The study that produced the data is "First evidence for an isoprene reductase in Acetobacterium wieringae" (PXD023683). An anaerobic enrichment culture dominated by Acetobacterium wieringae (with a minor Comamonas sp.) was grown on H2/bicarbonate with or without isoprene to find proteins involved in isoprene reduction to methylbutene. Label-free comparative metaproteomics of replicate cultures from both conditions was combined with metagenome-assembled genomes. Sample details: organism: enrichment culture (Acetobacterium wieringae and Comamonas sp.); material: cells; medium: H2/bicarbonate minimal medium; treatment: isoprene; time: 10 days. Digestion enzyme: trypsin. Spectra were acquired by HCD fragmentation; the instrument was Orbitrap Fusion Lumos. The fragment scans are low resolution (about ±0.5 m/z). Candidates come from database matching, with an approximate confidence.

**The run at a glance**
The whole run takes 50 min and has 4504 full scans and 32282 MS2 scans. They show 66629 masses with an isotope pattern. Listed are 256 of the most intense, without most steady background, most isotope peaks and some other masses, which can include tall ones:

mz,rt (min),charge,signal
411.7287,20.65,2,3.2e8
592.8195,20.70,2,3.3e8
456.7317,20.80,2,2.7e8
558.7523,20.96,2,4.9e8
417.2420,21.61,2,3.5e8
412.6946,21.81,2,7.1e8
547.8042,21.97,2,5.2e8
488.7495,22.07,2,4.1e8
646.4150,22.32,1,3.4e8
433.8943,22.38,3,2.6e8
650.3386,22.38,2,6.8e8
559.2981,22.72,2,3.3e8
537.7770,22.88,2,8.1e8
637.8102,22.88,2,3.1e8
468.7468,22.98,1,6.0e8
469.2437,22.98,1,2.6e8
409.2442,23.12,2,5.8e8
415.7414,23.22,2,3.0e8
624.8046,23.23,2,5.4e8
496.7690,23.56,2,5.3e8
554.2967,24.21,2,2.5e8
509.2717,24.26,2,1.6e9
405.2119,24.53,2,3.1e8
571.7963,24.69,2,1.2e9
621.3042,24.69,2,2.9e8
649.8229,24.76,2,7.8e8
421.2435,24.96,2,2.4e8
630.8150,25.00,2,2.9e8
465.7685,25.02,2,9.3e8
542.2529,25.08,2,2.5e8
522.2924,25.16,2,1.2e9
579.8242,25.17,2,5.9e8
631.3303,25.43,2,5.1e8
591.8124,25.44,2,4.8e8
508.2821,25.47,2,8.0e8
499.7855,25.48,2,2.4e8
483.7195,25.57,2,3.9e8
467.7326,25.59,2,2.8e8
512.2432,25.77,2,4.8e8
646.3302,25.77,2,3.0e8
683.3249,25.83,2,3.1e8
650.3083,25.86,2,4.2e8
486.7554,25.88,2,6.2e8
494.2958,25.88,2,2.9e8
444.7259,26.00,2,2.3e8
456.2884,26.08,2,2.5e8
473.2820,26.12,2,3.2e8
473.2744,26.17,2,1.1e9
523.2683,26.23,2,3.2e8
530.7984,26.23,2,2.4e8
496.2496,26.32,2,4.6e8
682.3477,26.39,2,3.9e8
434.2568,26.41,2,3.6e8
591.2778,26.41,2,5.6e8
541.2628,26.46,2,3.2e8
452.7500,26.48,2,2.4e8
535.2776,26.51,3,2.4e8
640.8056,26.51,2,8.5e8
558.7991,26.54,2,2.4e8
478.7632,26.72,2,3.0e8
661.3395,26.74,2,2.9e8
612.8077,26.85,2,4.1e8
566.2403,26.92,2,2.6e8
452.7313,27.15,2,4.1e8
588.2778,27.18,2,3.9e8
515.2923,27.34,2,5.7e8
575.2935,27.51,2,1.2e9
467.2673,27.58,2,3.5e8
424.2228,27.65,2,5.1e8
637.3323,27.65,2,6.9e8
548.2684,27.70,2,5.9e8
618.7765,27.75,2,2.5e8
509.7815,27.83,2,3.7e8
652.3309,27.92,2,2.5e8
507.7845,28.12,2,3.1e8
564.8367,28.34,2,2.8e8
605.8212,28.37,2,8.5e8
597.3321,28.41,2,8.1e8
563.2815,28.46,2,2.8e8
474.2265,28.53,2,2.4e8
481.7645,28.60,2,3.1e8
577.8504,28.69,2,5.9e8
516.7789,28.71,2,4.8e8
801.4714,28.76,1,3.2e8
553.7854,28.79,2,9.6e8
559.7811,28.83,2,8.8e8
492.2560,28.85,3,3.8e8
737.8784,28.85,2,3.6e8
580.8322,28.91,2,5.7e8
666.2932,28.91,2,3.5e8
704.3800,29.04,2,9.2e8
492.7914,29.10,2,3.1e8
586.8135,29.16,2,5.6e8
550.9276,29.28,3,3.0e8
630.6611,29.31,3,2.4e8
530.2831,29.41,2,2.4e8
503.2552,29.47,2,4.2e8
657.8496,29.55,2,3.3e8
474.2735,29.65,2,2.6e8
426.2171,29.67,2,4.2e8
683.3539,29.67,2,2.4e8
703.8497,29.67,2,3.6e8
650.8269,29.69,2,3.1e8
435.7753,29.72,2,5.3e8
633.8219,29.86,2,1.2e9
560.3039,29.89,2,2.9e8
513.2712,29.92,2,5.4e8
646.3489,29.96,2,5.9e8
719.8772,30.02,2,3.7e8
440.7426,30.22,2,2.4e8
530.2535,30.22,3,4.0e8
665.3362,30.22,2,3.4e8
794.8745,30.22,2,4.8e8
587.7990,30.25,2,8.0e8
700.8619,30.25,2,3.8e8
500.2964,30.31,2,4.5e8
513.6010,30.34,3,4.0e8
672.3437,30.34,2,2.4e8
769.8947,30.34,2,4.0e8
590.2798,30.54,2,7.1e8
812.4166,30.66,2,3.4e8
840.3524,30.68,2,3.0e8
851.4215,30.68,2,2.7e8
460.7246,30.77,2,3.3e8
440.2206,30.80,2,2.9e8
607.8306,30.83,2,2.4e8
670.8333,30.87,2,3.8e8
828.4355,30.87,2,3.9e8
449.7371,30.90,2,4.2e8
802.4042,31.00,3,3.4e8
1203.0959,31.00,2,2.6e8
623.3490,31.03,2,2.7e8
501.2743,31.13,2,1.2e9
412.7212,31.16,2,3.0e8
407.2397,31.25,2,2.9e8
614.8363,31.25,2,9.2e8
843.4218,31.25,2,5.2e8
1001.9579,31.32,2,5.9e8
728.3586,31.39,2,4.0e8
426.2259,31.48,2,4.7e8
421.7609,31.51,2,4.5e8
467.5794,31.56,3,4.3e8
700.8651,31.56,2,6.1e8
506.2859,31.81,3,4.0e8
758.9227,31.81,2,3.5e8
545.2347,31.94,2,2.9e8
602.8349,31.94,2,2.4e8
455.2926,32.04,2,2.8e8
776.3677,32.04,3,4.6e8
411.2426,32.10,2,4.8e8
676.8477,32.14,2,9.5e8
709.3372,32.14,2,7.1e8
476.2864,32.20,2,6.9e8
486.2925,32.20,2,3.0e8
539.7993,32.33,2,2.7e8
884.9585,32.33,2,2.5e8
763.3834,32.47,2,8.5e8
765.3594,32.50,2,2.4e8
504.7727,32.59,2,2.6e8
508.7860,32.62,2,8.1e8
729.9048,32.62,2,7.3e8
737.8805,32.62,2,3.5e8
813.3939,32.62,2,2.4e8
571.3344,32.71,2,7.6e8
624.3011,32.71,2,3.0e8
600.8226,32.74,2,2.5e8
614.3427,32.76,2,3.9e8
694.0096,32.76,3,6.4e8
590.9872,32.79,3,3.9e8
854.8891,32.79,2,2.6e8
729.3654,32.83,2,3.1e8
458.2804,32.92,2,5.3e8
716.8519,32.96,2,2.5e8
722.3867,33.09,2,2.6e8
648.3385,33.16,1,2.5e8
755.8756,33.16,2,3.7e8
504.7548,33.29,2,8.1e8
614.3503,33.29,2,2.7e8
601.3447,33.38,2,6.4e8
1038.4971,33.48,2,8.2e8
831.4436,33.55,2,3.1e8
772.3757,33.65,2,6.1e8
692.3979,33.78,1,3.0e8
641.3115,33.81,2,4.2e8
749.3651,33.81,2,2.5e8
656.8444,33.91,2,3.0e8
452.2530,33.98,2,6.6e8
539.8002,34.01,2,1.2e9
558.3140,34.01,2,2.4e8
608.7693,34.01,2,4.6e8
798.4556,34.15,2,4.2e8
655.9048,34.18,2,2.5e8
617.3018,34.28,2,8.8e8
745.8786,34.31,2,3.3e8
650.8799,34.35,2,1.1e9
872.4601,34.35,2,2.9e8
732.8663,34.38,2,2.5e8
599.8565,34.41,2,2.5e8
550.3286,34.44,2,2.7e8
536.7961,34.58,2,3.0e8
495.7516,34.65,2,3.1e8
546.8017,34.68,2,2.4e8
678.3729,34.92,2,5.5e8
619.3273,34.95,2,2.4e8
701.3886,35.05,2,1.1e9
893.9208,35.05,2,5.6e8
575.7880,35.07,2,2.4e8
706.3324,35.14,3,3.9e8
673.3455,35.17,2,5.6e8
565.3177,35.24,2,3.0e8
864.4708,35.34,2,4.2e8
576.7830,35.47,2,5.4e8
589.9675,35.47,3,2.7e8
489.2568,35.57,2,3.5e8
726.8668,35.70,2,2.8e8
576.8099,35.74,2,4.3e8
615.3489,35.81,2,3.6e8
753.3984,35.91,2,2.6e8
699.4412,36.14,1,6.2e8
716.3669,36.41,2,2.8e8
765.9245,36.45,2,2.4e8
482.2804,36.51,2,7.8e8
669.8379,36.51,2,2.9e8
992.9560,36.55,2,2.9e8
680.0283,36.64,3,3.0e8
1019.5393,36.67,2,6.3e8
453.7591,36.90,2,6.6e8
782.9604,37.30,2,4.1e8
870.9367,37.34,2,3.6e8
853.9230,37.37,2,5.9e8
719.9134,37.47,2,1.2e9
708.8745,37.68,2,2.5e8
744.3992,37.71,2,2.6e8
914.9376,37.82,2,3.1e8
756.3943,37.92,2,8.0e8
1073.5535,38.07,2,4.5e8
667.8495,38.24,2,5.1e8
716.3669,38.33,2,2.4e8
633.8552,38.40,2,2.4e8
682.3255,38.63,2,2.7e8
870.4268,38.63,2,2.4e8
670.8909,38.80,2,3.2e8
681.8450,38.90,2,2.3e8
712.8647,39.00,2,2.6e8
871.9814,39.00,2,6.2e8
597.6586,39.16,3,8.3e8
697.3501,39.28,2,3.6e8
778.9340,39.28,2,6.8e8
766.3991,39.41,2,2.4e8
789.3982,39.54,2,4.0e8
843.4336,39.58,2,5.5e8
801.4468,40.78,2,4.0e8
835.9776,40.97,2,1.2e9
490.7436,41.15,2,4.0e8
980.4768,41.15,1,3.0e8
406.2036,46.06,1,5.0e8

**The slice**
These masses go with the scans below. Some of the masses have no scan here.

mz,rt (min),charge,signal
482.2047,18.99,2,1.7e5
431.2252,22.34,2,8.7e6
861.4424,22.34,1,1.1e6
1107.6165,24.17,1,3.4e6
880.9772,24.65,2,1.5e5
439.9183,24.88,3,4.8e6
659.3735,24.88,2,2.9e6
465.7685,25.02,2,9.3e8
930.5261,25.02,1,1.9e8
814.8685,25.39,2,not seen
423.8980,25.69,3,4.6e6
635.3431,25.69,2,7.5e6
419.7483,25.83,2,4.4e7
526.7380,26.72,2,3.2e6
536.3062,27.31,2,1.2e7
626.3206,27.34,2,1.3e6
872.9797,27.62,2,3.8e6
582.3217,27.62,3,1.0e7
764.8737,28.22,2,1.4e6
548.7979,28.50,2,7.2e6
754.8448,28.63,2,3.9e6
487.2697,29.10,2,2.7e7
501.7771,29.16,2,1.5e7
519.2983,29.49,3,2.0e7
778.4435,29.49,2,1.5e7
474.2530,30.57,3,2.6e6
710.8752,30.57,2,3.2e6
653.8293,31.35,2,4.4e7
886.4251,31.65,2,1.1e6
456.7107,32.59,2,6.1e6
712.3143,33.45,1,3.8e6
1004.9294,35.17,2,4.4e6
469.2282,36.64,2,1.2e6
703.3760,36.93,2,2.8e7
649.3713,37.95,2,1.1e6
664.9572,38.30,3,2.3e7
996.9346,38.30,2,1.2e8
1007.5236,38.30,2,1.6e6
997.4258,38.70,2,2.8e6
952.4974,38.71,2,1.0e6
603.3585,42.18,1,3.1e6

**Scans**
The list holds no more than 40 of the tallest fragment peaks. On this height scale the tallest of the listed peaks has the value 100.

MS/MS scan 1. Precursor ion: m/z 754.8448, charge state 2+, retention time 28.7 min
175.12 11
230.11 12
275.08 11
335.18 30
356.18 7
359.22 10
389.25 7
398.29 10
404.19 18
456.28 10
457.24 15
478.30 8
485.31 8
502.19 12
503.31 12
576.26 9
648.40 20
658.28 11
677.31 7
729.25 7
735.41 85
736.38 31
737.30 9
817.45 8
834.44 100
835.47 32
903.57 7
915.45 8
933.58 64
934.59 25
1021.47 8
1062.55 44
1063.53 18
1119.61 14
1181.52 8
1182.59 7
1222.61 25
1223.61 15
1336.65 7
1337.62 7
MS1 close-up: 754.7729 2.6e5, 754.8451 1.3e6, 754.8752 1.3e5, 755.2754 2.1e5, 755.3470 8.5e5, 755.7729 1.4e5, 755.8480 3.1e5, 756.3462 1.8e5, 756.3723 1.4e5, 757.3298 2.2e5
Ions assigned: 175.12: y1+, 359.22: y3+, 648.40: y5+, 735.41: y6+, 834.44: y7+, 933.58: y8+, 1062.55: y9+, 1222.61: y10+, 1336.65: y11+, 576.26: b5+, 1021.47: b9+, 817.45: y7-NH3+, 915.45: y8-H2O+, 658.28: b6-NH3+, 736.38: y6+ isotope, 835.47: y7+ isotope, 934.59: y8+ isotope, 1063.53: y9+ isotope, 1223.61: y10+ isotope, 1337.62: y11+ isotope
Best candidate: ATNC(+57.02)EVVSC(+57.02)ELAR (0.99)

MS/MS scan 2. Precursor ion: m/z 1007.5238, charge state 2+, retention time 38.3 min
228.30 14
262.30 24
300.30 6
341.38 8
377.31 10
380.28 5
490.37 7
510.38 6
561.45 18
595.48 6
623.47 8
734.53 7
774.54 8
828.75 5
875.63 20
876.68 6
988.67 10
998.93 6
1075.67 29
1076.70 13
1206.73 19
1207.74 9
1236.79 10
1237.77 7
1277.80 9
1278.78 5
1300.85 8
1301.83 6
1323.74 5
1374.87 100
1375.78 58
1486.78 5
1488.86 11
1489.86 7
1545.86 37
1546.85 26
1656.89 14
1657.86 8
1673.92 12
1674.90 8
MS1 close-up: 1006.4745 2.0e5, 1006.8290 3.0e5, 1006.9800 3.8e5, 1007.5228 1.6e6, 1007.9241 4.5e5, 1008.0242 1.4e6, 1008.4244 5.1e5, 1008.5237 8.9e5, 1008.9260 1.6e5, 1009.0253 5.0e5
Ions assigned: 262.30: y2+, 377.31: y3+, 490.37: y4+, 561.45: y5+, 774.54: y7+, 875.63: y8+, 988.67: y9+, 1075.67: y10+, 1206.73: y11+, 1277.80: y12+, 1374.87: y13+, 1488.86: y14+, 1545.86: y15+, 1673.92: y16+, 228.30: b3+, 341.38: b4+, 1656.89: y16-NH3+, 828.75: y16-H2O++, 623.47: b7-NH3+, 876.68: y8+ isotope, 1076.70: y10+ isotope, 1207.74: y11+ isotope, 1278.78: y12+ isotope, 1375.78: y13+ isotope, 1489.86: y14+ isotope, 1546.85: y15+ isotope, 1657.86: y16-NH3+ isotope, 1674.90: y16+ isotope
Best candidate: GGLLQGNPAMSITNVAIDSR (0.99)

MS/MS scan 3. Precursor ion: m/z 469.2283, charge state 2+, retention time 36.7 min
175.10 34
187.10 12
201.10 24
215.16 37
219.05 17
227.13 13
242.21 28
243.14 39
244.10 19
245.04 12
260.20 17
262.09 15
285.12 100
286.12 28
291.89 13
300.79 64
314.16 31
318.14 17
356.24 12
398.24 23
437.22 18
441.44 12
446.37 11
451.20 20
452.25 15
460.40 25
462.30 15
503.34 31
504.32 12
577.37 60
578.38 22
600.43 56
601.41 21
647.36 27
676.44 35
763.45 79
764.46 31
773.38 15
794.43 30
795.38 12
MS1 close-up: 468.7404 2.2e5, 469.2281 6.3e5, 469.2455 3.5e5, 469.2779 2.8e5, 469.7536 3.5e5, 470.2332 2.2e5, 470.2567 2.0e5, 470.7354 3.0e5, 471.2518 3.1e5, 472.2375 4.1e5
Ions assigned: 175.10: y1+, 446.37: y4+, 503.34: y5+, 600.43: y6+, 300.79: y6++, 201.10: b2+, 676.44: b7+, 763.45: b8+, 460.40: prec-H2O++, 504.32: y5+ isotope, 601.41: y6+ isotope, 764.46: b8+ isotope
Best candidate: EAHPGSPSR (0.65)

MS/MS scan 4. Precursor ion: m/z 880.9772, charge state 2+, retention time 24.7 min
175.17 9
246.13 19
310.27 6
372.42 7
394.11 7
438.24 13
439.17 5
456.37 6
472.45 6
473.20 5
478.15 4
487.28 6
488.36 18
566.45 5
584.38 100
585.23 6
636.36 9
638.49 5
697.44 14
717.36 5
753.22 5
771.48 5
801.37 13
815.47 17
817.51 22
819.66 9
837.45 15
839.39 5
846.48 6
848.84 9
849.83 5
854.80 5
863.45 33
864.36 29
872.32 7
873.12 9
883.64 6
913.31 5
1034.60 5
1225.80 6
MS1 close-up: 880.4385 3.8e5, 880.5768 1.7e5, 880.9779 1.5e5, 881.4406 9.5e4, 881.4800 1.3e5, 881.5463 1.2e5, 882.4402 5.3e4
Ions assigned: 472.45: y4+, 1034.60: y10+, 697.44: y7-H2O+, 815.47: y15-H2O++, 636.36: b12-H2O++
Best candidate: IKDKLEAM(+15.99)TTAAPVEK (0.90)

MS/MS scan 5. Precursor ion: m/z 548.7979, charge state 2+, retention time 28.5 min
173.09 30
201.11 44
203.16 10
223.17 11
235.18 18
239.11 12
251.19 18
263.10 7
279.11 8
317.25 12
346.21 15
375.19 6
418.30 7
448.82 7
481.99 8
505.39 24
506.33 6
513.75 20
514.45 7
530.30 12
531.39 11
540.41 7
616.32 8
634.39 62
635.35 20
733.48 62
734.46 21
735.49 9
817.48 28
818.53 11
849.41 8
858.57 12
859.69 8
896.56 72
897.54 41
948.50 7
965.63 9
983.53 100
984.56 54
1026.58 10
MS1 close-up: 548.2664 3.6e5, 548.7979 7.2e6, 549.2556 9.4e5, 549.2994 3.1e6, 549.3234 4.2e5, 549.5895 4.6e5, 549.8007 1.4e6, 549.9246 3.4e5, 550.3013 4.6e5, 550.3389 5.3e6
Ions assigned: 317.25: y3+, 418.30: y4+, 505.39: y5+, 634.39: y6+, 733.48: y7+, 896.56: y8+, 448.82: y8++, 983.53: y9+, 201.11: b2+, 616.32: y6-H2O+, 965.63: y9-H2O+, 346.21: b3-H2O+, 173.09: a2+, 506.33: y5+ isotope, 635.35: y6+ isotope, 734.46: y7+ isotope, 897.54: y8+ isotope, 984.56: y9+ isotope
Best candidate: ISYVESTGIK (0.99)

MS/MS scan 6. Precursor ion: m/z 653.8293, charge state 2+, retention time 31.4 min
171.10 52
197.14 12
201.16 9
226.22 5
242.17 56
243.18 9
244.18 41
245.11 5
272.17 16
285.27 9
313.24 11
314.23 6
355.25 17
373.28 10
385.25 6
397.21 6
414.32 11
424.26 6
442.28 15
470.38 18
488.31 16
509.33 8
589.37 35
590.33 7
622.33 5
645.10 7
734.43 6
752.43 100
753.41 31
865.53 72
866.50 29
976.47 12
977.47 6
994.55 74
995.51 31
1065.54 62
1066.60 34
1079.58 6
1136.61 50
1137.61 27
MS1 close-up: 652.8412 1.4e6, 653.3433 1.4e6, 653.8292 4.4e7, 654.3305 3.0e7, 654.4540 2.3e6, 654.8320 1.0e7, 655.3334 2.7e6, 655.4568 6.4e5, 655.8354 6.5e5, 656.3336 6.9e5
Ions assigned: 244.18: y2+, 373.28: y3+, 488.31: y4+, 589.37: y5+, 752.43: y6+, 865.53: y7+, 994.55: y8+, 1065.54: y9+, 1136.61: y10+, 171.10: b2+, 242.17: b3+, 313.24: b4+, 442.28: b5+, 226.22: y2-H2O+, 355.25: y3-H2O+, 470.38: y4-H2O+, 734.43: y6-H2O+, 976.47: y8-H2O+, 424.26: b5-H2O+, 285.27: a4+, 414.32: a5+, 645.10: prec-H2O++, 590.33: y5+ isotope, 753.41: y6+ isotope, 866.50: y7+ isotope, 995.51: y8+ isotope, 1066.60: y9+ isotope, 1137.61: y10+ isotope
Best candidate: GLAAEIYTDEPK (0.99)

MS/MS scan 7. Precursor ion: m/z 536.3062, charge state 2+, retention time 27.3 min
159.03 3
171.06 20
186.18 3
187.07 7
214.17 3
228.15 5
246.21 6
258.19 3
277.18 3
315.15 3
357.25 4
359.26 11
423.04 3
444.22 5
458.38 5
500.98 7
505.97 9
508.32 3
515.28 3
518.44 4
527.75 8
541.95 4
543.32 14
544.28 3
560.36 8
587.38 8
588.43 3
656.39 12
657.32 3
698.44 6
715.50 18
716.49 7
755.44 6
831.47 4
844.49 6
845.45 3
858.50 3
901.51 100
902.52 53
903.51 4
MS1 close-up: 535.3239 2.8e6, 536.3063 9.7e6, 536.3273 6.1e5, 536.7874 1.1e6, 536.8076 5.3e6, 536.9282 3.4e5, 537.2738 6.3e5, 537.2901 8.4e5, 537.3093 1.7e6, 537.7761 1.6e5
Ions assigned: 246.21: y2+, 359.26: y3+, 458.38: y4+, 587.38: y5+, 715.50: y6+, 844.49: y7+, 901.51: y8+, 500.98: y9++, 171.06: b2+, 357.25: b4+, 698.44: y6-NH3+, 588.43: y5+ isotope, 716.49: y6+ isotope, 845.45: y7+ isotope, 902.52: y8+ isotope
Best candidate: AVGEQEVIVK (0.99)

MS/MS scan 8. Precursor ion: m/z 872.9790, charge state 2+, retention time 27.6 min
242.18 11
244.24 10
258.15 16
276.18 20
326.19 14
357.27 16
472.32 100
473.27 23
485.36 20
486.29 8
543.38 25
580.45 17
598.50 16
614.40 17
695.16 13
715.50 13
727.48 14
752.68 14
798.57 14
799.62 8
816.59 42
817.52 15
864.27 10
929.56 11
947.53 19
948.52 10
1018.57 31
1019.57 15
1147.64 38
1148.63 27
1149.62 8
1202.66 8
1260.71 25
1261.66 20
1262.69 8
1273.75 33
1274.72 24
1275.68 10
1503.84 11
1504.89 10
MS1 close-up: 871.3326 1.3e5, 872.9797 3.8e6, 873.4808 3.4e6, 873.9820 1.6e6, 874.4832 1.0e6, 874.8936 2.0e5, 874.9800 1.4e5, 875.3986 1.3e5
Ions assigned: 276.18: y2+, 472.32: y4+, 543.38: y5+, 614.40: y6+, 715.50: y7+, 816.59: y8+, 947.53: y9+, 1018.57: y10+, 1147.64: y11+, 1260.71: y12+, 695.16: y13++, 1503.84: y14+, 752.68: y14++, 242.18: b2+, 357.27: b3+, 485.36: b4+, 598.50: b5+, 727.48: b6+, 798.57: b7+, 929.56: b8+, 1202.66: b11+, 1273.75: b12+, 258.15: y2-H2O+, 580.45: b5-H2O+, 864.27: prec-H2O++, 473.27: y4+ isotope, 486.29: b4+ isotope, 799.62: b7+ isotope, 817.52: y8+ isotope, 948.52: y9+ isotope, 1019.57: y10+ isotope, 1148.63: y11+ isotope, 1261.66: y12+ isotope, 1274.72: b12+ isotope, 1504.89: y14+ isotope
Best candidate: IKDKLEAMTTAAPVEK (0.99)

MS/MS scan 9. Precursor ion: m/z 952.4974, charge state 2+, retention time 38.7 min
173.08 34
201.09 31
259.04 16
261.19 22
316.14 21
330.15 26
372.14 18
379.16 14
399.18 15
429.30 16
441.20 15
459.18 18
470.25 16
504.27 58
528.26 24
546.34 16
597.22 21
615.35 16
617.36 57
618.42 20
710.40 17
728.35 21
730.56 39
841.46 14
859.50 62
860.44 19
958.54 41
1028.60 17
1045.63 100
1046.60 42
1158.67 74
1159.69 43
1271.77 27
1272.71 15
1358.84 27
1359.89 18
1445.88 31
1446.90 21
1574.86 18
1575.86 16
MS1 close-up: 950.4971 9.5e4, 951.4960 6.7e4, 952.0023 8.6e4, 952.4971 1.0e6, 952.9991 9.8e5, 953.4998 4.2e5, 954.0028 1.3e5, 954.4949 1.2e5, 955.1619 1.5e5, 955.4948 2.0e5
Ions assigned: 261.19: y2+, 504.27: y4+, 617.36: y5+, 730.56: y6+, 958.54: y8+, 1045.63: y9+, 1158.67: y10+, 1271.77: y11+, 1358.84: y12+, 1445.88: y13+, 1574.86: y14+, 201.09: b2+, 330.15: b3+, 459.18: b4+, 546.34: b5+, 372.14: y3-H2O+, 1028.60: y9-NH3+, 441.20: b4-H2O+, 528.26: b5-H2O+, 615.35: b6-H2O+, 728.35: b7-H2O+, 173.08: a2+, 841.46: b8-H2O+ or y7-H2O+, 859.50: y7+ or b8+, 618.42: y5+ isotope, 1046.60: y9+ isotope, 1159.69: y10+ isotope, 1272.71: y11+ isotope, 1359.89: y12+ isotope, 1446.90: y13+ isotope, 1575.86: y14+ isotope
Best candidate: SLEESSLLSVEILNENK (0.99)

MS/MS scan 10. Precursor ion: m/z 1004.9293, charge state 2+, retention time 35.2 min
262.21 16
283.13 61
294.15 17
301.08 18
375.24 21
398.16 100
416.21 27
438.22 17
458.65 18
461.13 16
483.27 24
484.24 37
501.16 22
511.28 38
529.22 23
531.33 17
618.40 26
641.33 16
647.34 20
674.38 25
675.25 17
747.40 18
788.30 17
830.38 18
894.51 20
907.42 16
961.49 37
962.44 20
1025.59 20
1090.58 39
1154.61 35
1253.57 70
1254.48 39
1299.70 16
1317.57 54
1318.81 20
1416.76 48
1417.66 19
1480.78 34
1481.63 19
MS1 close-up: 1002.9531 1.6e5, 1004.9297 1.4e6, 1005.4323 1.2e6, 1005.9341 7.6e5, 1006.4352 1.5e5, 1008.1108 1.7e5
Ions assigned: 262.21: y2+, 375.24: y3+, 531.33: y5+, 618.40: y6+, 747.40: y7+, 894.51: y8+, 1025.59: y9+, 1154.61: y10+, 1317.57: y11+, 1480.78: y12+, 301.08: b3+, 416.21: b4+, 529.22: b5+, 1299.70: y11-H2O+, 283.13: b3-H2O+, 398.16: b4-H2O+, 511.28: b5-H2O+, 674.38: b6-H2O+, 1481.63: y12+ isotope
Best candidate: EGNDLYYEMM(+15.99)ESGVIDK (0.95); alternatively EGNDLYYEM(+15.99)MESGVIDK (0.05)

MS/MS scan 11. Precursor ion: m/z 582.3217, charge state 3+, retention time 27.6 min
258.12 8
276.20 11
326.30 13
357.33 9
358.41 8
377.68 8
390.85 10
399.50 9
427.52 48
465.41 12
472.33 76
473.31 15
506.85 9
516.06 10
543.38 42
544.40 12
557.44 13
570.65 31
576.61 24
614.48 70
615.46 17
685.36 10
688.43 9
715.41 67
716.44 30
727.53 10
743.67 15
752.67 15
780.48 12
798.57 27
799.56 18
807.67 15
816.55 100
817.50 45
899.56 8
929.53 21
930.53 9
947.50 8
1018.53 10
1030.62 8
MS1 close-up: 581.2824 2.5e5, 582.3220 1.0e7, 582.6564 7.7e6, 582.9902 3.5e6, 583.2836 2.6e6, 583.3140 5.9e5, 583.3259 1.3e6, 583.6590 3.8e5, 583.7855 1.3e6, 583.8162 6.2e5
The same neutral mass as scan 8, in a different charge state and at about the same time. Recurring here: scan 8's y2+, y4+, y5+, y6+, y7+, y9+, y10+ and y14++.
Ions assigned: 276.20: y2+, 472.33: y4+, 543.38: y5+, 614.48: y6+, 715.41: y7+, 947.50: y9+, 1018.53: y10+, 752.67: y14++, 357.33: b3+, 727.53: b6+, 798.57: b7+, 929.53: b8+, 1030.62: b9+, 516.06: b9++, 258.12: y2-H2O+, 743.67: y14-H2O++, 807.67: y15-H2O++, 780.48: b7-H2O+, 506.85: b9-H2O++, 557.44: b10-H2O++, 465.41: b8++ or y9-H2O++, 816.55: y8+ or y15++, 576.61: prec-H2O+++, 473.31: y4+ isotope, 544.40: y5+ isotope, 615.46: y6+ isotope, 716.44: y7+ isotope, 930.53: b8+ isotope
Best candidate: IKDKLEAMTTAAPVEK (0.99)

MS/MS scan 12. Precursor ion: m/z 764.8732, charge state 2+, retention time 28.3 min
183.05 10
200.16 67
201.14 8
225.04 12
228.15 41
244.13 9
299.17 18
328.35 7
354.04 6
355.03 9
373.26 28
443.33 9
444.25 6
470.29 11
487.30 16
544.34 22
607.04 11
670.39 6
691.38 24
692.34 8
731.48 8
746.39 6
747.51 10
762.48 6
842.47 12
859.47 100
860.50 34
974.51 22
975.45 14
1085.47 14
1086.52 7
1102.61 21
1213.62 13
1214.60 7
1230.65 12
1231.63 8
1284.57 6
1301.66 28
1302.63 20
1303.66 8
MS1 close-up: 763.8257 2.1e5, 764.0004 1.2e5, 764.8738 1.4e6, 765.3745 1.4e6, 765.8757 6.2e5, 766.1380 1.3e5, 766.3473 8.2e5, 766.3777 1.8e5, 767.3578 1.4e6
Ions assigned: 373.26: y3+, 487.30: y4+, 544.34: y5+, 691.38: y6+, 762.48: y7+, 859.47: y8+, 974.51: y9+, 1102.61: y10+, 1230.65: y11+, 1301.66: y12+, 228.15: b2+, 299.17: b3+, 670.39: b6+, 470.29: y4-NH3+, 842.47: y8-NH3+, 1085.47: y10-NH3+, 1213.62: y11-NH3+, 607.04: y11-H2O++, 1284.57: y12-NH3+, 200.16: a2+, 692.34: y6+ isotope, 860.50: y8+ isotope, 975.45: y9+ isotope, 1086.52: y10-NH3+ isotope, 1214.60: y11-NH3+ isotope, 1231.63: y11+ isotope, 1302.63: y12+ isotope
Best candidate: NIAQQDPAFGNPEK (0.99)

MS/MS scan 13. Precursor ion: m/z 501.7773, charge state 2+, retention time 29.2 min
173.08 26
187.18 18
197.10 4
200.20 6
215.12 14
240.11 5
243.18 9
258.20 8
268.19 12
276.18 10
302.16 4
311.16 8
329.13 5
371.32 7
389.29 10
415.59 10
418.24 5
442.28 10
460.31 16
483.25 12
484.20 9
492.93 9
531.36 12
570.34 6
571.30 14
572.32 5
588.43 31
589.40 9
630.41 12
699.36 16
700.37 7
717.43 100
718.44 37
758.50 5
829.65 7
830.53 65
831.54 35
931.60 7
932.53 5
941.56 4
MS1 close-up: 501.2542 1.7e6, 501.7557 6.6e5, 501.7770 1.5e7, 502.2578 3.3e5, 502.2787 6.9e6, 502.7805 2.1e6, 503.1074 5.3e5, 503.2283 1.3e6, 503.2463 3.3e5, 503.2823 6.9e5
Ions assigned: 276.18: y2+, 389.29: y3+, 460.31: y4+, 588.43: y5+, 717.43: y6+, 830.53: y7+, 931.60: y8+, 173.08: b2+, 371.32: y3-H2O+, 442.28: y4-H2O+, 570.34: y5-H2O+, 571.30: y5-NH3+, 268.19: b3-H2O+, 699.36: y6-H2O+ or a7+, 492.93: prec-H2O++, 572.32: y5-NH3+ isotope, 589.40: y5+ isotope, 718.44: y6+ isotope, 831.54: y7+ isotope, 932.53: y8+ isotope
Best candidate: ATIEQALEK (0.99)

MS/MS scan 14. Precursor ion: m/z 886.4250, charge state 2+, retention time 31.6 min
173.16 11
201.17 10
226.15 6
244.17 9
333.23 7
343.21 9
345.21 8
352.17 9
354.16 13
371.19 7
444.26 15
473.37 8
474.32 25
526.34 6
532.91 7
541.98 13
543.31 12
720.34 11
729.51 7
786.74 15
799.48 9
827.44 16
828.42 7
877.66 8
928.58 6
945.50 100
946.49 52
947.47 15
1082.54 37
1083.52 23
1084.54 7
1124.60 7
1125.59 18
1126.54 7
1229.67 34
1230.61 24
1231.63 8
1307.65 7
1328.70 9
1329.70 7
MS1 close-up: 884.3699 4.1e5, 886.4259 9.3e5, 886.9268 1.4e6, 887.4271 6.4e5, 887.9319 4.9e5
Ions assigned: 345.21: y3+, 474.32: y4+, 720.34: y6+, 945.50: y8+, 473.37: y8++, 1082.54: y9+, 541.98: y9++, 1229.67: y10+, 1328.70: y11+, 786.74: y13++, 201.17: b2+, 444.26: b4+, 543.31: b5+, 827.44: b7+, 928.58: y8-NH3+, 532.91: y9-H2O++, 526.34: b5-NH3+, 173.16: a2+, 799.48: a7+ or b14++, 877.66: prec-H2O++, 828.42: b7+ isotope, 946.49: y8+ isotope, 1083.52: y9+ isotope, 1230.61: y10+ isotope, 1329.70: y11+ isotope
Best candidate: TVDQVFHPQMDEGLR (0.99)

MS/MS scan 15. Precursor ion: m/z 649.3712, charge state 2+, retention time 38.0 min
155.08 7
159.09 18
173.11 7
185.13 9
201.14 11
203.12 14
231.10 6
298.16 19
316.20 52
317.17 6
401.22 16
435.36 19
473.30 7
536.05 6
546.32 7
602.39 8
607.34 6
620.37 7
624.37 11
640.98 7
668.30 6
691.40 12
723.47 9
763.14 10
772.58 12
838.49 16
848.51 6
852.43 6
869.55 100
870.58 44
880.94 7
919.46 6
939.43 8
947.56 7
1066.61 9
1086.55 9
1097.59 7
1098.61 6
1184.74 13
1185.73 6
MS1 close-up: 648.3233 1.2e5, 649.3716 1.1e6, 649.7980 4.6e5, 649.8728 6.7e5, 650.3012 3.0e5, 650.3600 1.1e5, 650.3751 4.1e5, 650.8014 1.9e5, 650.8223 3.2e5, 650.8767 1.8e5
Ions assigned: 473.30: y4+, 602.39: y5+, 772.58: y7+, 869.55: y8+, 435.36: y8++, 1097.59: y10+, 1184.74: y11+, 201.14: b2+, 316.20: b3+, 939.43: b9+, 852.43: y8-NH3+, 298.16: b3-H2O+, 173.11: a2+, 401.22: a4+, 870.58: y8+ isotope, 1098.61: y10+ isotope, 1185.73: y11+ isotope
Best candidate: ISDLPGLENLVK (0.99)

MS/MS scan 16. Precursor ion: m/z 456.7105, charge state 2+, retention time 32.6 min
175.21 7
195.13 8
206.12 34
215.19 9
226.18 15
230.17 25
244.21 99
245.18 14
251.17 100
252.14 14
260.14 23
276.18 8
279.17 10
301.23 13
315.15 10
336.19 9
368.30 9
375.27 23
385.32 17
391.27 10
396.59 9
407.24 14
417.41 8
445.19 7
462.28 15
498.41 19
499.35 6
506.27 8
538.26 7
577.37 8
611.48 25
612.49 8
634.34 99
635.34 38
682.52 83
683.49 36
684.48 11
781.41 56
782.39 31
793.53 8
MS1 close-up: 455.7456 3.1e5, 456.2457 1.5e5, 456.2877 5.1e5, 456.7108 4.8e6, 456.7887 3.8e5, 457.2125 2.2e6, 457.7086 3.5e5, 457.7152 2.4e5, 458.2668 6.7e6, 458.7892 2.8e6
Ions assigned: 244.21: y2+, 375.27: y3+, 506.27: y4+, 577.37: y5+, 634.34: y6+, 781.41: y7+, 391.27: y7++, 279.17: b2+, 336.19: b3+, 407.24: b4+, 538.26: b5+, 226.18: y2-H2O+, 251.17: a2+, 635.34: y6+ isotope, 782.39: y7+ isotope
Best candidate: MFGAMMPK (0.99)

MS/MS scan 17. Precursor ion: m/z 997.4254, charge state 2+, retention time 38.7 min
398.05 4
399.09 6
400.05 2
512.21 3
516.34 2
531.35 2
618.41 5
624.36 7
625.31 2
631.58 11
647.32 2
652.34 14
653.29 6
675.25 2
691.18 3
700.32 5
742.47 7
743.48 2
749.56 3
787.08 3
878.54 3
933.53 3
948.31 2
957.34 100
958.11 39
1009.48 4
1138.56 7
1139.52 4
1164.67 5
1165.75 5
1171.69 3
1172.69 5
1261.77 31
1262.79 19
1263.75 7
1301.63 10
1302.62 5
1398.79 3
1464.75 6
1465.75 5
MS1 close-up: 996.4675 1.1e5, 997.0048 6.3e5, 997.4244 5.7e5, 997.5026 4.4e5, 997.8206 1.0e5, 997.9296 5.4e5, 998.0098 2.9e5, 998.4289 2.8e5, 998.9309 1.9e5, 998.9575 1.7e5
Ions assigned: 531.35: y5+, 618.41: y6+, 878.54: y8+, 1009.48: y9+, 1138.56: y10+, 1301.63: y11+, 1464.75: y12+, 399.09: b4-H2O+, 512.21: b5-H2O+, 675.25: b6-H2O+, 1139.52: y10+ isotope, 1302.62: y11+ isotope, 1465.75: y12+ isotope
Best candidate: EGN(+0.98)DLYYEMMESGVIDK (0.80)

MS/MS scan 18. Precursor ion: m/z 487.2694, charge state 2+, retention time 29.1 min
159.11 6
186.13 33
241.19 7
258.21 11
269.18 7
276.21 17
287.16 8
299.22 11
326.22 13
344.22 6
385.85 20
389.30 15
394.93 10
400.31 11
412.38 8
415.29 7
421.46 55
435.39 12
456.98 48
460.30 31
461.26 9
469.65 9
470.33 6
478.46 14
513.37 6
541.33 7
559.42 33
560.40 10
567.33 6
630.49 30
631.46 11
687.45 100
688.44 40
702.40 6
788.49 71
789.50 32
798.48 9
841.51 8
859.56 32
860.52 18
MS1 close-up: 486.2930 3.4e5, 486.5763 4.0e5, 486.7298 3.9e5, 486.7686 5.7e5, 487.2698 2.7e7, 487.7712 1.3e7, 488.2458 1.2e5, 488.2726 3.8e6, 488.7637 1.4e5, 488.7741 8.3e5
Ions assigned: 276.21: y2+, 389.30: y3+, 460.30: y4+, 559.42: y5+, 630.49: y6+, 687.45: y7+, 788.49: y8+, 394.93: y8++, 859.56: y9+, 186.13: b2+, 287.16: b3+, 344.22: b4+, 415.29: b5+, 258.21: y2-H2O+, 541.33: y5-H2O+, 385.85: y8-H2O++, 841.51: y9-H2O+, 269.18: b3-H2O+, 326.22: b4-H2O+, 567.33: b7-H2O+, 478.46: prec-H2O++, 461.26: y4+ isotope, 560.40: y5+ isotope, 631.46: y6+ isotope, 688.44: y7+ isotope, 789.50: y8+ isotope, 860.52: y9+ isotope
Best candidate: (+43.01)-AATGAVAIEK (0.80)

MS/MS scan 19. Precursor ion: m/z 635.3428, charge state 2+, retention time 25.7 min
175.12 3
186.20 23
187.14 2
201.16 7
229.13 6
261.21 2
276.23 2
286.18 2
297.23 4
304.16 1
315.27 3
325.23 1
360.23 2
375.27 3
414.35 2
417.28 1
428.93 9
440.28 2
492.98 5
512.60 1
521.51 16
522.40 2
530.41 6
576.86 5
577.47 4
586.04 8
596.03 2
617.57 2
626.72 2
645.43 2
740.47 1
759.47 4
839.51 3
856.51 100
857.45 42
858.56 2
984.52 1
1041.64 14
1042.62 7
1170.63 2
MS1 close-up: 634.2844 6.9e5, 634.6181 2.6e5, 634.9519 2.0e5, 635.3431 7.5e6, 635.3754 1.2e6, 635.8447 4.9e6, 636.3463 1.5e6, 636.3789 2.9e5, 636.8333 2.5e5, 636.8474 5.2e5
Ions assigned: 175.12: y1+, 304.16: y2+, 417.28: y3+, 530.41: y4+, 645.43: y5+, 759.47: y6+, 856.51: y7+, 428.93: y7++, 492.98: y8++, 1041.64: y9+, 521.51: y9++, 586.04: y10++, 229.13: b2+, 414.35: b4+, 740.47: b7+, 839.51: y7-NH3+, 576.86: y10-H2O++, 201.16: a2+, 857.45: y7+ isotope, 1042.62: y9+ isotope
Best candidate: VEGKPNDLIER (0.99)

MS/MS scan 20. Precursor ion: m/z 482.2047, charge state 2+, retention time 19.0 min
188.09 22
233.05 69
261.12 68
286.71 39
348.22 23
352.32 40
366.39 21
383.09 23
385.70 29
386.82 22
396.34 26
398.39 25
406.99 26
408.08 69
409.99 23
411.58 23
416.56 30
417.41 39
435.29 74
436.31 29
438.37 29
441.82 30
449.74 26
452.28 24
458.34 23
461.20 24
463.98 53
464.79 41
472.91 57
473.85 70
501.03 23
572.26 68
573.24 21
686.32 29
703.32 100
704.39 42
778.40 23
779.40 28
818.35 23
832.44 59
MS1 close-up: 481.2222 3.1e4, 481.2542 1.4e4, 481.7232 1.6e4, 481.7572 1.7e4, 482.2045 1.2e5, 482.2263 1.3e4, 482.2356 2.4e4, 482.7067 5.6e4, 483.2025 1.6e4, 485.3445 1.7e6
Ions assigned: 348.22: y3+, 435.29: y4+, 572.26: y5+, 286.71: y5++, 703.32: y6+, 352.32: y6++, 832.44: y7+, 261.12: b2+, 686.32: y6-NH3+, 233.05: a2+, 472.91: prec-H2O++, 436.31: y4+ isotope, 573.24: y5+ isotope, 704.39: y6+ isotope
Best candidate: MEMHSNSK (0.99)

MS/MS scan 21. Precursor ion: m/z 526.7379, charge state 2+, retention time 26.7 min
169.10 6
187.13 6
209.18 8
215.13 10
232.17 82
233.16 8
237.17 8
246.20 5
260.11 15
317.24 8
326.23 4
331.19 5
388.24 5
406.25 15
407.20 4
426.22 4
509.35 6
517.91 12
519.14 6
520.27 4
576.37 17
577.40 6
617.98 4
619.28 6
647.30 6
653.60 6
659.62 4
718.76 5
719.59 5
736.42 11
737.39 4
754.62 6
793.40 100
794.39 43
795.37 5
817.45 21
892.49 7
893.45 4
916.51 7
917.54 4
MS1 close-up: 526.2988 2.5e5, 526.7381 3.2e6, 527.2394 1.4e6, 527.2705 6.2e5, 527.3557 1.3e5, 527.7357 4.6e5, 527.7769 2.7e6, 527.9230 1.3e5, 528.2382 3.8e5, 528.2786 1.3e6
Ions assigned: 246.20: y2+, 406.25: y3+, 576.37: y5+, 736.42: y6+, 793.40: y7+, 892.49: y8+, 260.11: b2+, 317.24: b3+, 647.30: b6+, 388.24: y3-H2O+, 232.17: a2+, 619.28: a6+, 517.91: prec-H2O++, 407.20: y3+ isotope, 577.40: y5+ isotope, 737.39: y6+ isotope, 794.39: y7+ isotope, 893.45: y8+ isotope
Best candidate: C(+57.02)VGC(+57.02)GIC(+57.02)VK (0.99)

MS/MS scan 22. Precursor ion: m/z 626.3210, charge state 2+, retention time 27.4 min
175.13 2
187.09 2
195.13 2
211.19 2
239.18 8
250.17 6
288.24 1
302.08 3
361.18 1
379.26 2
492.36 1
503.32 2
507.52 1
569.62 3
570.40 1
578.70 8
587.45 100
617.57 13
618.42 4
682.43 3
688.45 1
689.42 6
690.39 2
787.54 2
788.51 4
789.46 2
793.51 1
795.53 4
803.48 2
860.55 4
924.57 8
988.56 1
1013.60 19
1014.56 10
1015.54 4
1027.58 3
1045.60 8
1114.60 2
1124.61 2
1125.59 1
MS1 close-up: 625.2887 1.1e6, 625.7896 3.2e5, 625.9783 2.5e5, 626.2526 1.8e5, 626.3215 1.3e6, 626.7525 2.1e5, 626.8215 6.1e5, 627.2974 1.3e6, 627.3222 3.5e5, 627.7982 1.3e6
Ions assigned: 175.13: y1+, 288.24: y2+, 1013.60: y8+, 239.18: b2+, 689.42: b6-H2O+, 617.57: prec-H2O++, 690.39: b6-H2O+ isotope, 1014.56: y8+ isotope
Best candidate: HTPEIEQELR (0.85)

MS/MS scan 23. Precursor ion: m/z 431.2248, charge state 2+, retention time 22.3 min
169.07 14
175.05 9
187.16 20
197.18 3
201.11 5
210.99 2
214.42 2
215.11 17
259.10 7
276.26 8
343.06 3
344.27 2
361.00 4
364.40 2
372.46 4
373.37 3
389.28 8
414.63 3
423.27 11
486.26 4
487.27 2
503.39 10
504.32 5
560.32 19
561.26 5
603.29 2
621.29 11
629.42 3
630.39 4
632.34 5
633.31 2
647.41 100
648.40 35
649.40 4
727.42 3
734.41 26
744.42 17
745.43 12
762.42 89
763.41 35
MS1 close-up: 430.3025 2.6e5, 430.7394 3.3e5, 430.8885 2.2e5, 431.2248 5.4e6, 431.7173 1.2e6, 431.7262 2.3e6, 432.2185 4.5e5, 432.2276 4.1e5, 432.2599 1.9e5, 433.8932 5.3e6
Ions assigned: 175.05: y1+, 276.26: y2+, 389.28: y3+, 503.39: y4+, 560.32: y5+, 647.41: y6+, 762.42: y7+, 215.11: b2+, 259.10: y2-NH3+, 486.26: y4-NH3+, 629.42: y6-H2O+, 630.39: y6-NH3+, 744.42: y7-H2O+, 197.18: b2-H2O+, 187.16: a2+, 561.26: y5+ isotope, 648.40: y6+ isotope, 763.41: y7+ isotope
Best candidate: VDSGNLTR (0.99)

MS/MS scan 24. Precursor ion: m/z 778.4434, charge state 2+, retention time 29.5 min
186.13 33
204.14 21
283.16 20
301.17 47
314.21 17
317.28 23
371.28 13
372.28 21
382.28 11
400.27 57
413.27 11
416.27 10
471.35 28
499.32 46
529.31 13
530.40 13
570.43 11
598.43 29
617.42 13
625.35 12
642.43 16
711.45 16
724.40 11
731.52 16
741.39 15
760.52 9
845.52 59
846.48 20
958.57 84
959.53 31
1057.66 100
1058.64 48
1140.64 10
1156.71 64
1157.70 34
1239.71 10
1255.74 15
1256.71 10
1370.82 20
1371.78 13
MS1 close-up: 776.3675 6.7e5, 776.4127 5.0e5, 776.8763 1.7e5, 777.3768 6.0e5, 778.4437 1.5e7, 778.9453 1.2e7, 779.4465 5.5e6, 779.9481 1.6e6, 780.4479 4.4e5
Ions assigned: 204.14: y2+, 317.28: y3+, 416.27: y4+, 530.40: y5+, 617.42: y6+, 731.52: y7+, 845.52: y8+, 958.57: y9+, 1057.66: y10+, 529.31: y10++, 1156.71: y11+, 1255.74: y12+, 1370.82: y13+, 186.13: b2+, 301.17: b3+, 400.27: b4+, 499.32: b5+, 598.43: b6+, 711.45: b7+, 413.27: b8++, 1140.64: b11+, 1239.71: b12+, 283.16: b3-H2O+, 382.28: b4-H2O+, 372.28: a4+, 471.35: a5+, 570.43: a6+, 846.48: y8+ isotope, 959.53: y9+ isotope, 1058.64: y10+ isotope, 1157.70: y11+ isotope, 1256.71: y12+ isotope, 1371.78: y13+ isotope
Best candidate: GKDVVVINNSNVLGK (0.99)

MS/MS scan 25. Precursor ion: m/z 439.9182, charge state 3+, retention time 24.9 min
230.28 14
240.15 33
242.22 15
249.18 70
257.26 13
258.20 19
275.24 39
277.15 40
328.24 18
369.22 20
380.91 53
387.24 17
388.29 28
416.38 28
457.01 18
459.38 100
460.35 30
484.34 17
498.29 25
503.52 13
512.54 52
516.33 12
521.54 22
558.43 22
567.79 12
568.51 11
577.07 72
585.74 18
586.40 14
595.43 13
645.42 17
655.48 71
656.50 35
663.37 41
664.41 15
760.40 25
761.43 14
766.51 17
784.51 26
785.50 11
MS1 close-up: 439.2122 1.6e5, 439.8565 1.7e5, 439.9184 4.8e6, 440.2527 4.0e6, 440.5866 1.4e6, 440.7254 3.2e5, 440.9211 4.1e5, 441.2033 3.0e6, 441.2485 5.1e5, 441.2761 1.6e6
Ions assigned: 275.24: y2+, 388.29: y3+, 459.38: y4+, 230.28: y4++, 558.43: y5+, 655.48: y6+, 328.24: y6++, 784.51: y7+, 457.01: y8++, 521.54: y9++, 277.15: b2+, 663.37: b5+, 760.40: b6+, 380.91: b6++, 257.26: y2-H2O+, 258.20: y2-NH3+, 766.51: y7-H2O+, 516.33: b4-H2O+, 249.18: a2+, 460.35: y4+ isotope, 656.50: y6+ isotope, 664.41: b5+ isotope, 761.43: b6+ isotope, 785.50: y7+ isotope
Best candidate: FEEKEPVALKK (0.99)

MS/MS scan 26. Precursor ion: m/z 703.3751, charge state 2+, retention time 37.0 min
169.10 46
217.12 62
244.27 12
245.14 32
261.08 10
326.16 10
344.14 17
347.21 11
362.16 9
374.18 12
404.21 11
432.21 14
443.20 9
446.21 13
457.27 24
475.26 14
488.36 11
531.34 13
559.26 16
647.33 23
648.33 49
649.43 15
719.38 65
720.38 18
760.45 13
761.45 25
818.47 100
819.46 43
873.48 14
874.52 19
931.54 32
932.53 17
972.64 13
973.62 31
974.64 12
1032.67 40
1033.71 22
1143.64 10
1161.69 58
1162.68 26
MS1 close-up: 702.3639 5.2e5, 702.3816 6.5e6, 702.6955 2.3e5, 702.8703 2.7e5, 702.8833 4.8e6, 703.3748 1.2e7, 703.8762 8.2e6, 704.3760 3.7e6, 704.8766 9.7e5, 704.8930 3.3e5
Ions assigned: 488.36: y4+, 648.33: y5+, 719.38: y6+, 818.47: y7+, 931.54: y8+, 1032.67: y9+, 1161.69: y10+, 647.33: y11++, 245.14: b2+, 374.18: b3+, 475.26: b4+, 1143.64: y10-H2O+, 457.27: b4-H2O+, 217.12: a2+, 649.43: y5+ isotope, 720.38: y6+ isotope, 819.46: y7+ isotope, 932.53: y8+ isotope, 1033.71: y9+ isotope, 1162.68: y10+ isotope
Best candidate: LMETIVAC(+57.02)DIIK (0.99)

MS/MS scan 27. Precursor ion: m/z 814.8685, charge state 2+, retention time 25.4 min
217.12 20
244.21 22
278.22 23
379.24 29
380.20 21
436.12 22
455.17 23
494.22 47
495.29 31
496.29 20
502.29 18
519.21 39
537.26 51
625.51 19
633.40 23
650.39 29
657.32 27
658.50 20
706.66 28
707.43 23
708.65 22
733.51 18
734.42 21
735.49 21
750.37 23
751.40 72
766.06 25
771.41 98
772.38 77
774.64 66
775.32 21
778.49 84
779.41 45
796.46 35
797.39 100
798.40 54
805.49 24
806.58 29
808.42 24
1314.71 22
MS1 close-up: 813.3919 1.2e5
Ions assigned: no assignments
Best candidate: no peptide assigned

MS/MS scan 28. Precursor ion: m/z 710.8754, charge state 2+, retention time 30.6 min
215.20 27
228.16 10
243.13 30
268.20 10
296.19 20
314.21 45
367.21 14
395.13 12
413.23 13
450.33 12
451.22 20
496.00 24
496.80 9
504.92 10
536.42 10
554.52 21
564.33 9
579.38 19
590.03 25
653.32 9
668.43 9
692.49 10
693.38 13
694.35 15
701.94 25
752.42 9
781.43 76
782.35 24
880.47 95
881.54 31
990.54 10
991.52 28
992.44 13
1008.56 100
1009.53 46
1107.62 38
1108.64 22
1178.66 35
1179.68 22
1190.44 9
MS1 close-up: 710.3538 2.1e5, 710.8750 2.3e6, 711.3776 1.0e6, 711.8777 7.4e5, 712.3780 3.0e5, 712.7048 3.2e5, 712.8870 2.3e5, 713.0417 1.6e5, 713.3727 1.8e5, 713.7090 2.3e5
Ions assigned: 450.33: y3+, 579.38: y4+, 694.35: y5+, 781.43: y6+, 880.47: y7+, 1008.56: y8+, 504.92: y8++, 1107.62: y9+, 554.52: y9++, 1178.66: y10+, 590.03: y10++, 243.13: b2+, 314.21: b3+, 413.23: b4+, 990.54: y8-H2O+, 991.52: y8-NH3+, 296.19: b3-H2O+, 215.20: a2+, 701.94: prec-H2O++, 782.35: y6+ isotope, 881.54: y7+ isotope, 992.44: y8-NH3+ isotope, 1009.53: y8+ isotope, 1108.64: y9+ isotope, 1179.68: y10+ isotope
Best candidate: ELAVQVSDEFRK (0.99)

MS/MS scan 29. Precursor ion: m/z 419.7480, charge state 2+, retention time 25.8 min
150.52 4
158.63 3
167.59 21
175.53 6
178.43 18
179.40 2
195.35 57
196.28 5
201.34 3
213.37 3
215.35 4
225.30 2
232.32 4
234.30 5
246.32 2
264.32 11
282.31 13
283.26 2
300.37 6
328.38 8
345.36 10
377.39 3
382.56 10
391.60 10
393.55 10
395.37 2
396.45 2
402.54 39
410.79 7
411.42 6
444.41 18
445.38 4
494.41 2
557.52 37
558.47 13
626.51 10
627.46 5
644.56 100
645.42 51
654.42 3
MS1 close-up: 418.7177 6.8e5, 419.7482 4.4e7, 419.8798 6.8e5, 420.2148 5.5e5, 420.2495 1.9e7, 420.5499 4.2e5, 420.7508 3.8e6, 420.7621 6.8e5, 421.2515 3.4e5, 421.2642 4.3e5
Ions assigned: 232.32: y2+, 345.36: y3+, 444.41: y4+, 557.52: y5+, 644.56: y6+, 391.60: y7++, 195.35: b2+, 282.31: b3+, 395.37: b4+, 494.41: b5+, 328.38: y3-NH3+, 626.51: y6-H2O+, 382.56: y7-H2O++, 264.32: b3-H2O+, 377.39: b4-H2O+, 445.38: y4+ isotope, 558.47: y5+ isotope, 645.42: y6+ isotope
Best candidate: GHSLVLGR (0.99)

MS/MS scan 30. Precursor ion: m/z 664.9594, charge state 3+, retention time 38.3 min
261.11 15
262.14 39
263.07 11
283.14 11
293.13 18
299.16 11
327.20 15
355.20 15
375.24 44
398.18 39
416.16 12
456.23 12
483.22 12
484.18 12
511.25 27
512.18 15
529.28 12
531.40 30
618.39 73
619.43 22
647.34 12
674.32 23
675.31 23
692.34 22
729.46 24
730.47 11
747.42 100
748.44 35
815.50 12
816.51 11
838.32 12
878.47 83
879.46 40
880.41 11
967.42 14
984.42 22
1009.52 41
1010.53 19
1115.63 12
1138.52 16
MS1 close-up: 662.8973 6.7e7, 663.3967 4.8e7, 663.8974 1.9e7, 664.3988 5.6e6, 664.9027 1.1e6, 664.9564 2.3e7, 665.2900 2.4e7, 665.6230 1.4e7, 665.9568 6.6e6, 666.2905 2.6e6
Relative to scan 10, the neutral mass is about 15.99 Da lighter. The peaks in common include that scan's b4+, b5+, y2+, y3+, y5+, y6+ and y7+. Shifted by that mass: scan 10's y8+ to 878.47, y9+ to 1009.52, y10+ to 1138.52.
Ions assigned: 262.14: y2+, 375.24: y3+, 531.40: y5+, 618.39: y6+, 747.42: y7+, 878.47: y8+, 1009.52: y9+, 1138.52: y10+, 416.16: b4+, 529.28: b5+, 692.34: b6+, 984.42: b8+, 456.23: y4-H2O+, 729.46: y7-H2O+, 283.14: b3-H2O+, 398.18: b4-H2O+, 511.25: b5-H2O+, 674.32: b6-H2O+, 675.31: b6-NH3+, 838.32: b7-NH3+, 967.42: b8-NH3+, 619.43: y6+ isotope, 730.47: y7-H2O+ isotope, 748.44: y7+ isotope, 879.46: y8+ isotope, 1010.53: y9+ isotope
Best candidate: EGNDLYYEMMESGVIDK (0.99)

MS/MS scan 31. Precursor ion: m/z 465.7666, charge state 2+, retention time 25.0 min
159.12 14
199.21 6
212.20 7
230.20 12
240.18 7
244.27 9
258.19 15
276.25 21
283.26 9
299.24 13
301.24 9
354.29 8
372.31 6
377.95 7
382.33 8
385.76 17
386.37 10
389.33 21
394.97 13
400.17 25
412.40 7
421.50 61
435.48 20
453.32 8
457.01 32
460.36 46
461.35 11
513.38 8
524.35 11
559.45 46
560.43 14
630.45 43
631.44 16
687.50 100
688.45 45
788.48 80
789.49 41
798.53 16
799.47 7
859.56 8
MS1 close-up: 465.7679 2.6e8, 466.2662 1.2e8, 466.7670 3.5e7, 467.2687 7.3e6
Ions assigned: 276.25: y2+, 389.33: y3+, 460.36: y4+, 559.45: y5+, 630.45: y6+, 687.50: y7+, 788.48: y8+, 394.97: y8++, 859.56: y9+, 244.27: b3+, 301.24: b4+, 258.19: y2-H2O+, 385.76: y8-H2O++, 421.50: y9-H2O++, 283.26: b4-H2O+, 354.29: b5-H2O+, 453.32: b6-H2O+, 524.35: b7-H2O+, 457.01: prec-H2O++, 461.35: y4+ isotope, 560.43: y5+ isotope, 631.44: y6+ isotope, 688.45: y7+ isotope, 789.49: y8+ isotope
Best candidate: AATGAVAIEK (0.99)

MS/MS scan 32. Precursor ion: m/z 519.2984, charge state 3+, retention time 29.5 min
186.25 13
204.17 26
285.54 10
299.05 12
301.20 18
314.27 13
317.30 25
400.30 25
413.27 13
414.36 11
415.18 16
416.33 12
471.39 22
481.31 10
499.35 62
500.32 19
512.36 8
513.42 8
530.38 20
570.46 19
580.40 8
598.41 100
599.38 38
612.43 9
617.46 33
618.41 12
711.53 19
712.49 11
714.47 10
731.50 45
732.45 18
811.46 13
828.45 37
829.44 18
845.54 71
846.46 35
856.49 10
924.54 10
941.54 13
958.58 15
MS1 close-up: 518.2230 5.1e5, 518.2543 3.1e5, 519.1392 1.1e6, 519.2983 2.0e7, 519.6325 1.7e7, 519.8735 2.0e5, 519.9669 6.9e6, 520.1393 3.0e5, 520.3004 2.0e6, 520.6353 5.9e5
Same neutral mass as scan 24, in a different charge state and at about the same time. Recurring here: scan 24's y2+, y3+, y4+, y5+, y6+, y7+, y8+ and y9+.
Ions assigned: 204.17: y2+, 317.30: y3+, 416.33: y4+, 530.38: y5+, 617.46: y6+, 731.50: y7+, 845.54: y8+, 958.58: y9+, 186.25: b2+, 301.20: b3+, 400.30: b4+, 499.35: b5+, 598.41: b6+, 711.53: b7+, 413.27: b8++, 512.36: y5-H2O+, 714.47: y7-NH3+, 828.45: y8-NH3+, 941.54: y9-NH3+, 481.31: b5-H2O+, 580.40: b6-H2O+, 500.32: b5+ isotope, 599.38: b6+ isotope, 618.41: y6+ isotope, 712.49: b7+ isotope, 732.45: y7+ isotope, 829.44: y8-NH3+ isotope, 846.46: y8+ isotope
Best candidate: GKDVVVINNSNVLGK (0.99)

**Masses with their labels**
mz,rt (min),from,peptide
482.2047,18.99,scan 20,MEMHSNSK
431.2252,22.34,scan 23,VDSGNLTR
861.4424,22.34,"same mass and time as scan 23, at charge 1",VDSGNLTR
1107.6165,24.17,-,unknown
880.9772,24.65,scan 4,IKDKLEAM(+15.99)TTAAPVEK
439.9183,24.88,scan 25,FEEKEPVALKK
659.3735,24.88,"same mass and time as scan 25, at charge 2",FEEKEPVALKK
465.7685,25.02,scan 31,AATGAVAIEK
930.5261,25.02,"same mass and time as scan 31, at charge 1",AATGAVAIEK
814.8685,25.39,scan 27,unknown
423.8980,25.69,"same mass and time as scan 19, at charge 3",VEGKPNDLIER
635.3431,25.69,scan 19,VEGKPNDLIER
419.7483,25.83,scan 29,GHSLVLGR
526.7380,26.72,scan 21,C(+57.02)VGC(+57.02)GIC(+57.02)VK
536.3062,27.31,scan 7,AVGEQEVIVK
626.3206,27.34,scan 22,HTPEIEQELR
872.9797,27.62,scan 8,IKDKLEAMTTAAPVEK
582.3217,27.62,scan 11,IKDKLEAMTTAAPVEK
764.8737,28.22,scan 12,NIAQQDPAFGNPEK
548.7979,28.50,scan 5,ISYVESTGIK
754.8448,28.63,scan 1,ATNC(+57.02)EVVSC(+57.02)ELAR
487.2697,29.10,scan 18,(+43.01)-AATGAVAIEK (uncertain)
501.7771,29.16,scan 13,ATIEQALEK
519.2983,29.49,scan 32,GKDVVVINNSNVLGK
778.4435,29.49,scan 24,GKDVVVINNSNVLGK
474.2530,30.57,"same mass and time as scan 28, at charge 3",ELAVQVSDEFRK
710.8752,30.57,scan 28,ELAVQVSDEFRK
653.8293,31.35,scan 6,GLAAEIYTDEPK
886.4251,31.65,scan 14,TVDQVFHPQMDEGLR
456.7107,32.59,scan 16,MFGAMMPK
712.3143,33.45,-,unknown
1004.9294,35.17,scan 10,EGNDLYYEMM(+15.99)ESGVIDK (site uncertain)
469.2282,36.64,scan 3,EAHPGSPSR (uncertain)
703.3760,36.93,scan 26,LMETIVAC(+57.02)DIIK
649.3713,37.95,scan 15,ISDLPGLENLVK
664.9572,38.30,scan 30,EGNDLYYEMMESGVIDK
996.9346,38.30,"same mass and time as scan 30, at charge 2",EGNDLYYEMMESGVIDK
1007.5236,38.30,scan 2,GGLLQGNPAMSITNVAIDSR
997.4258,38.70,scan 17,EGN(+0.98)DLYYEMMESGVIDK (uncertain)
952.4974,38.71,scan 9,SLEESSLLSVEILNENK
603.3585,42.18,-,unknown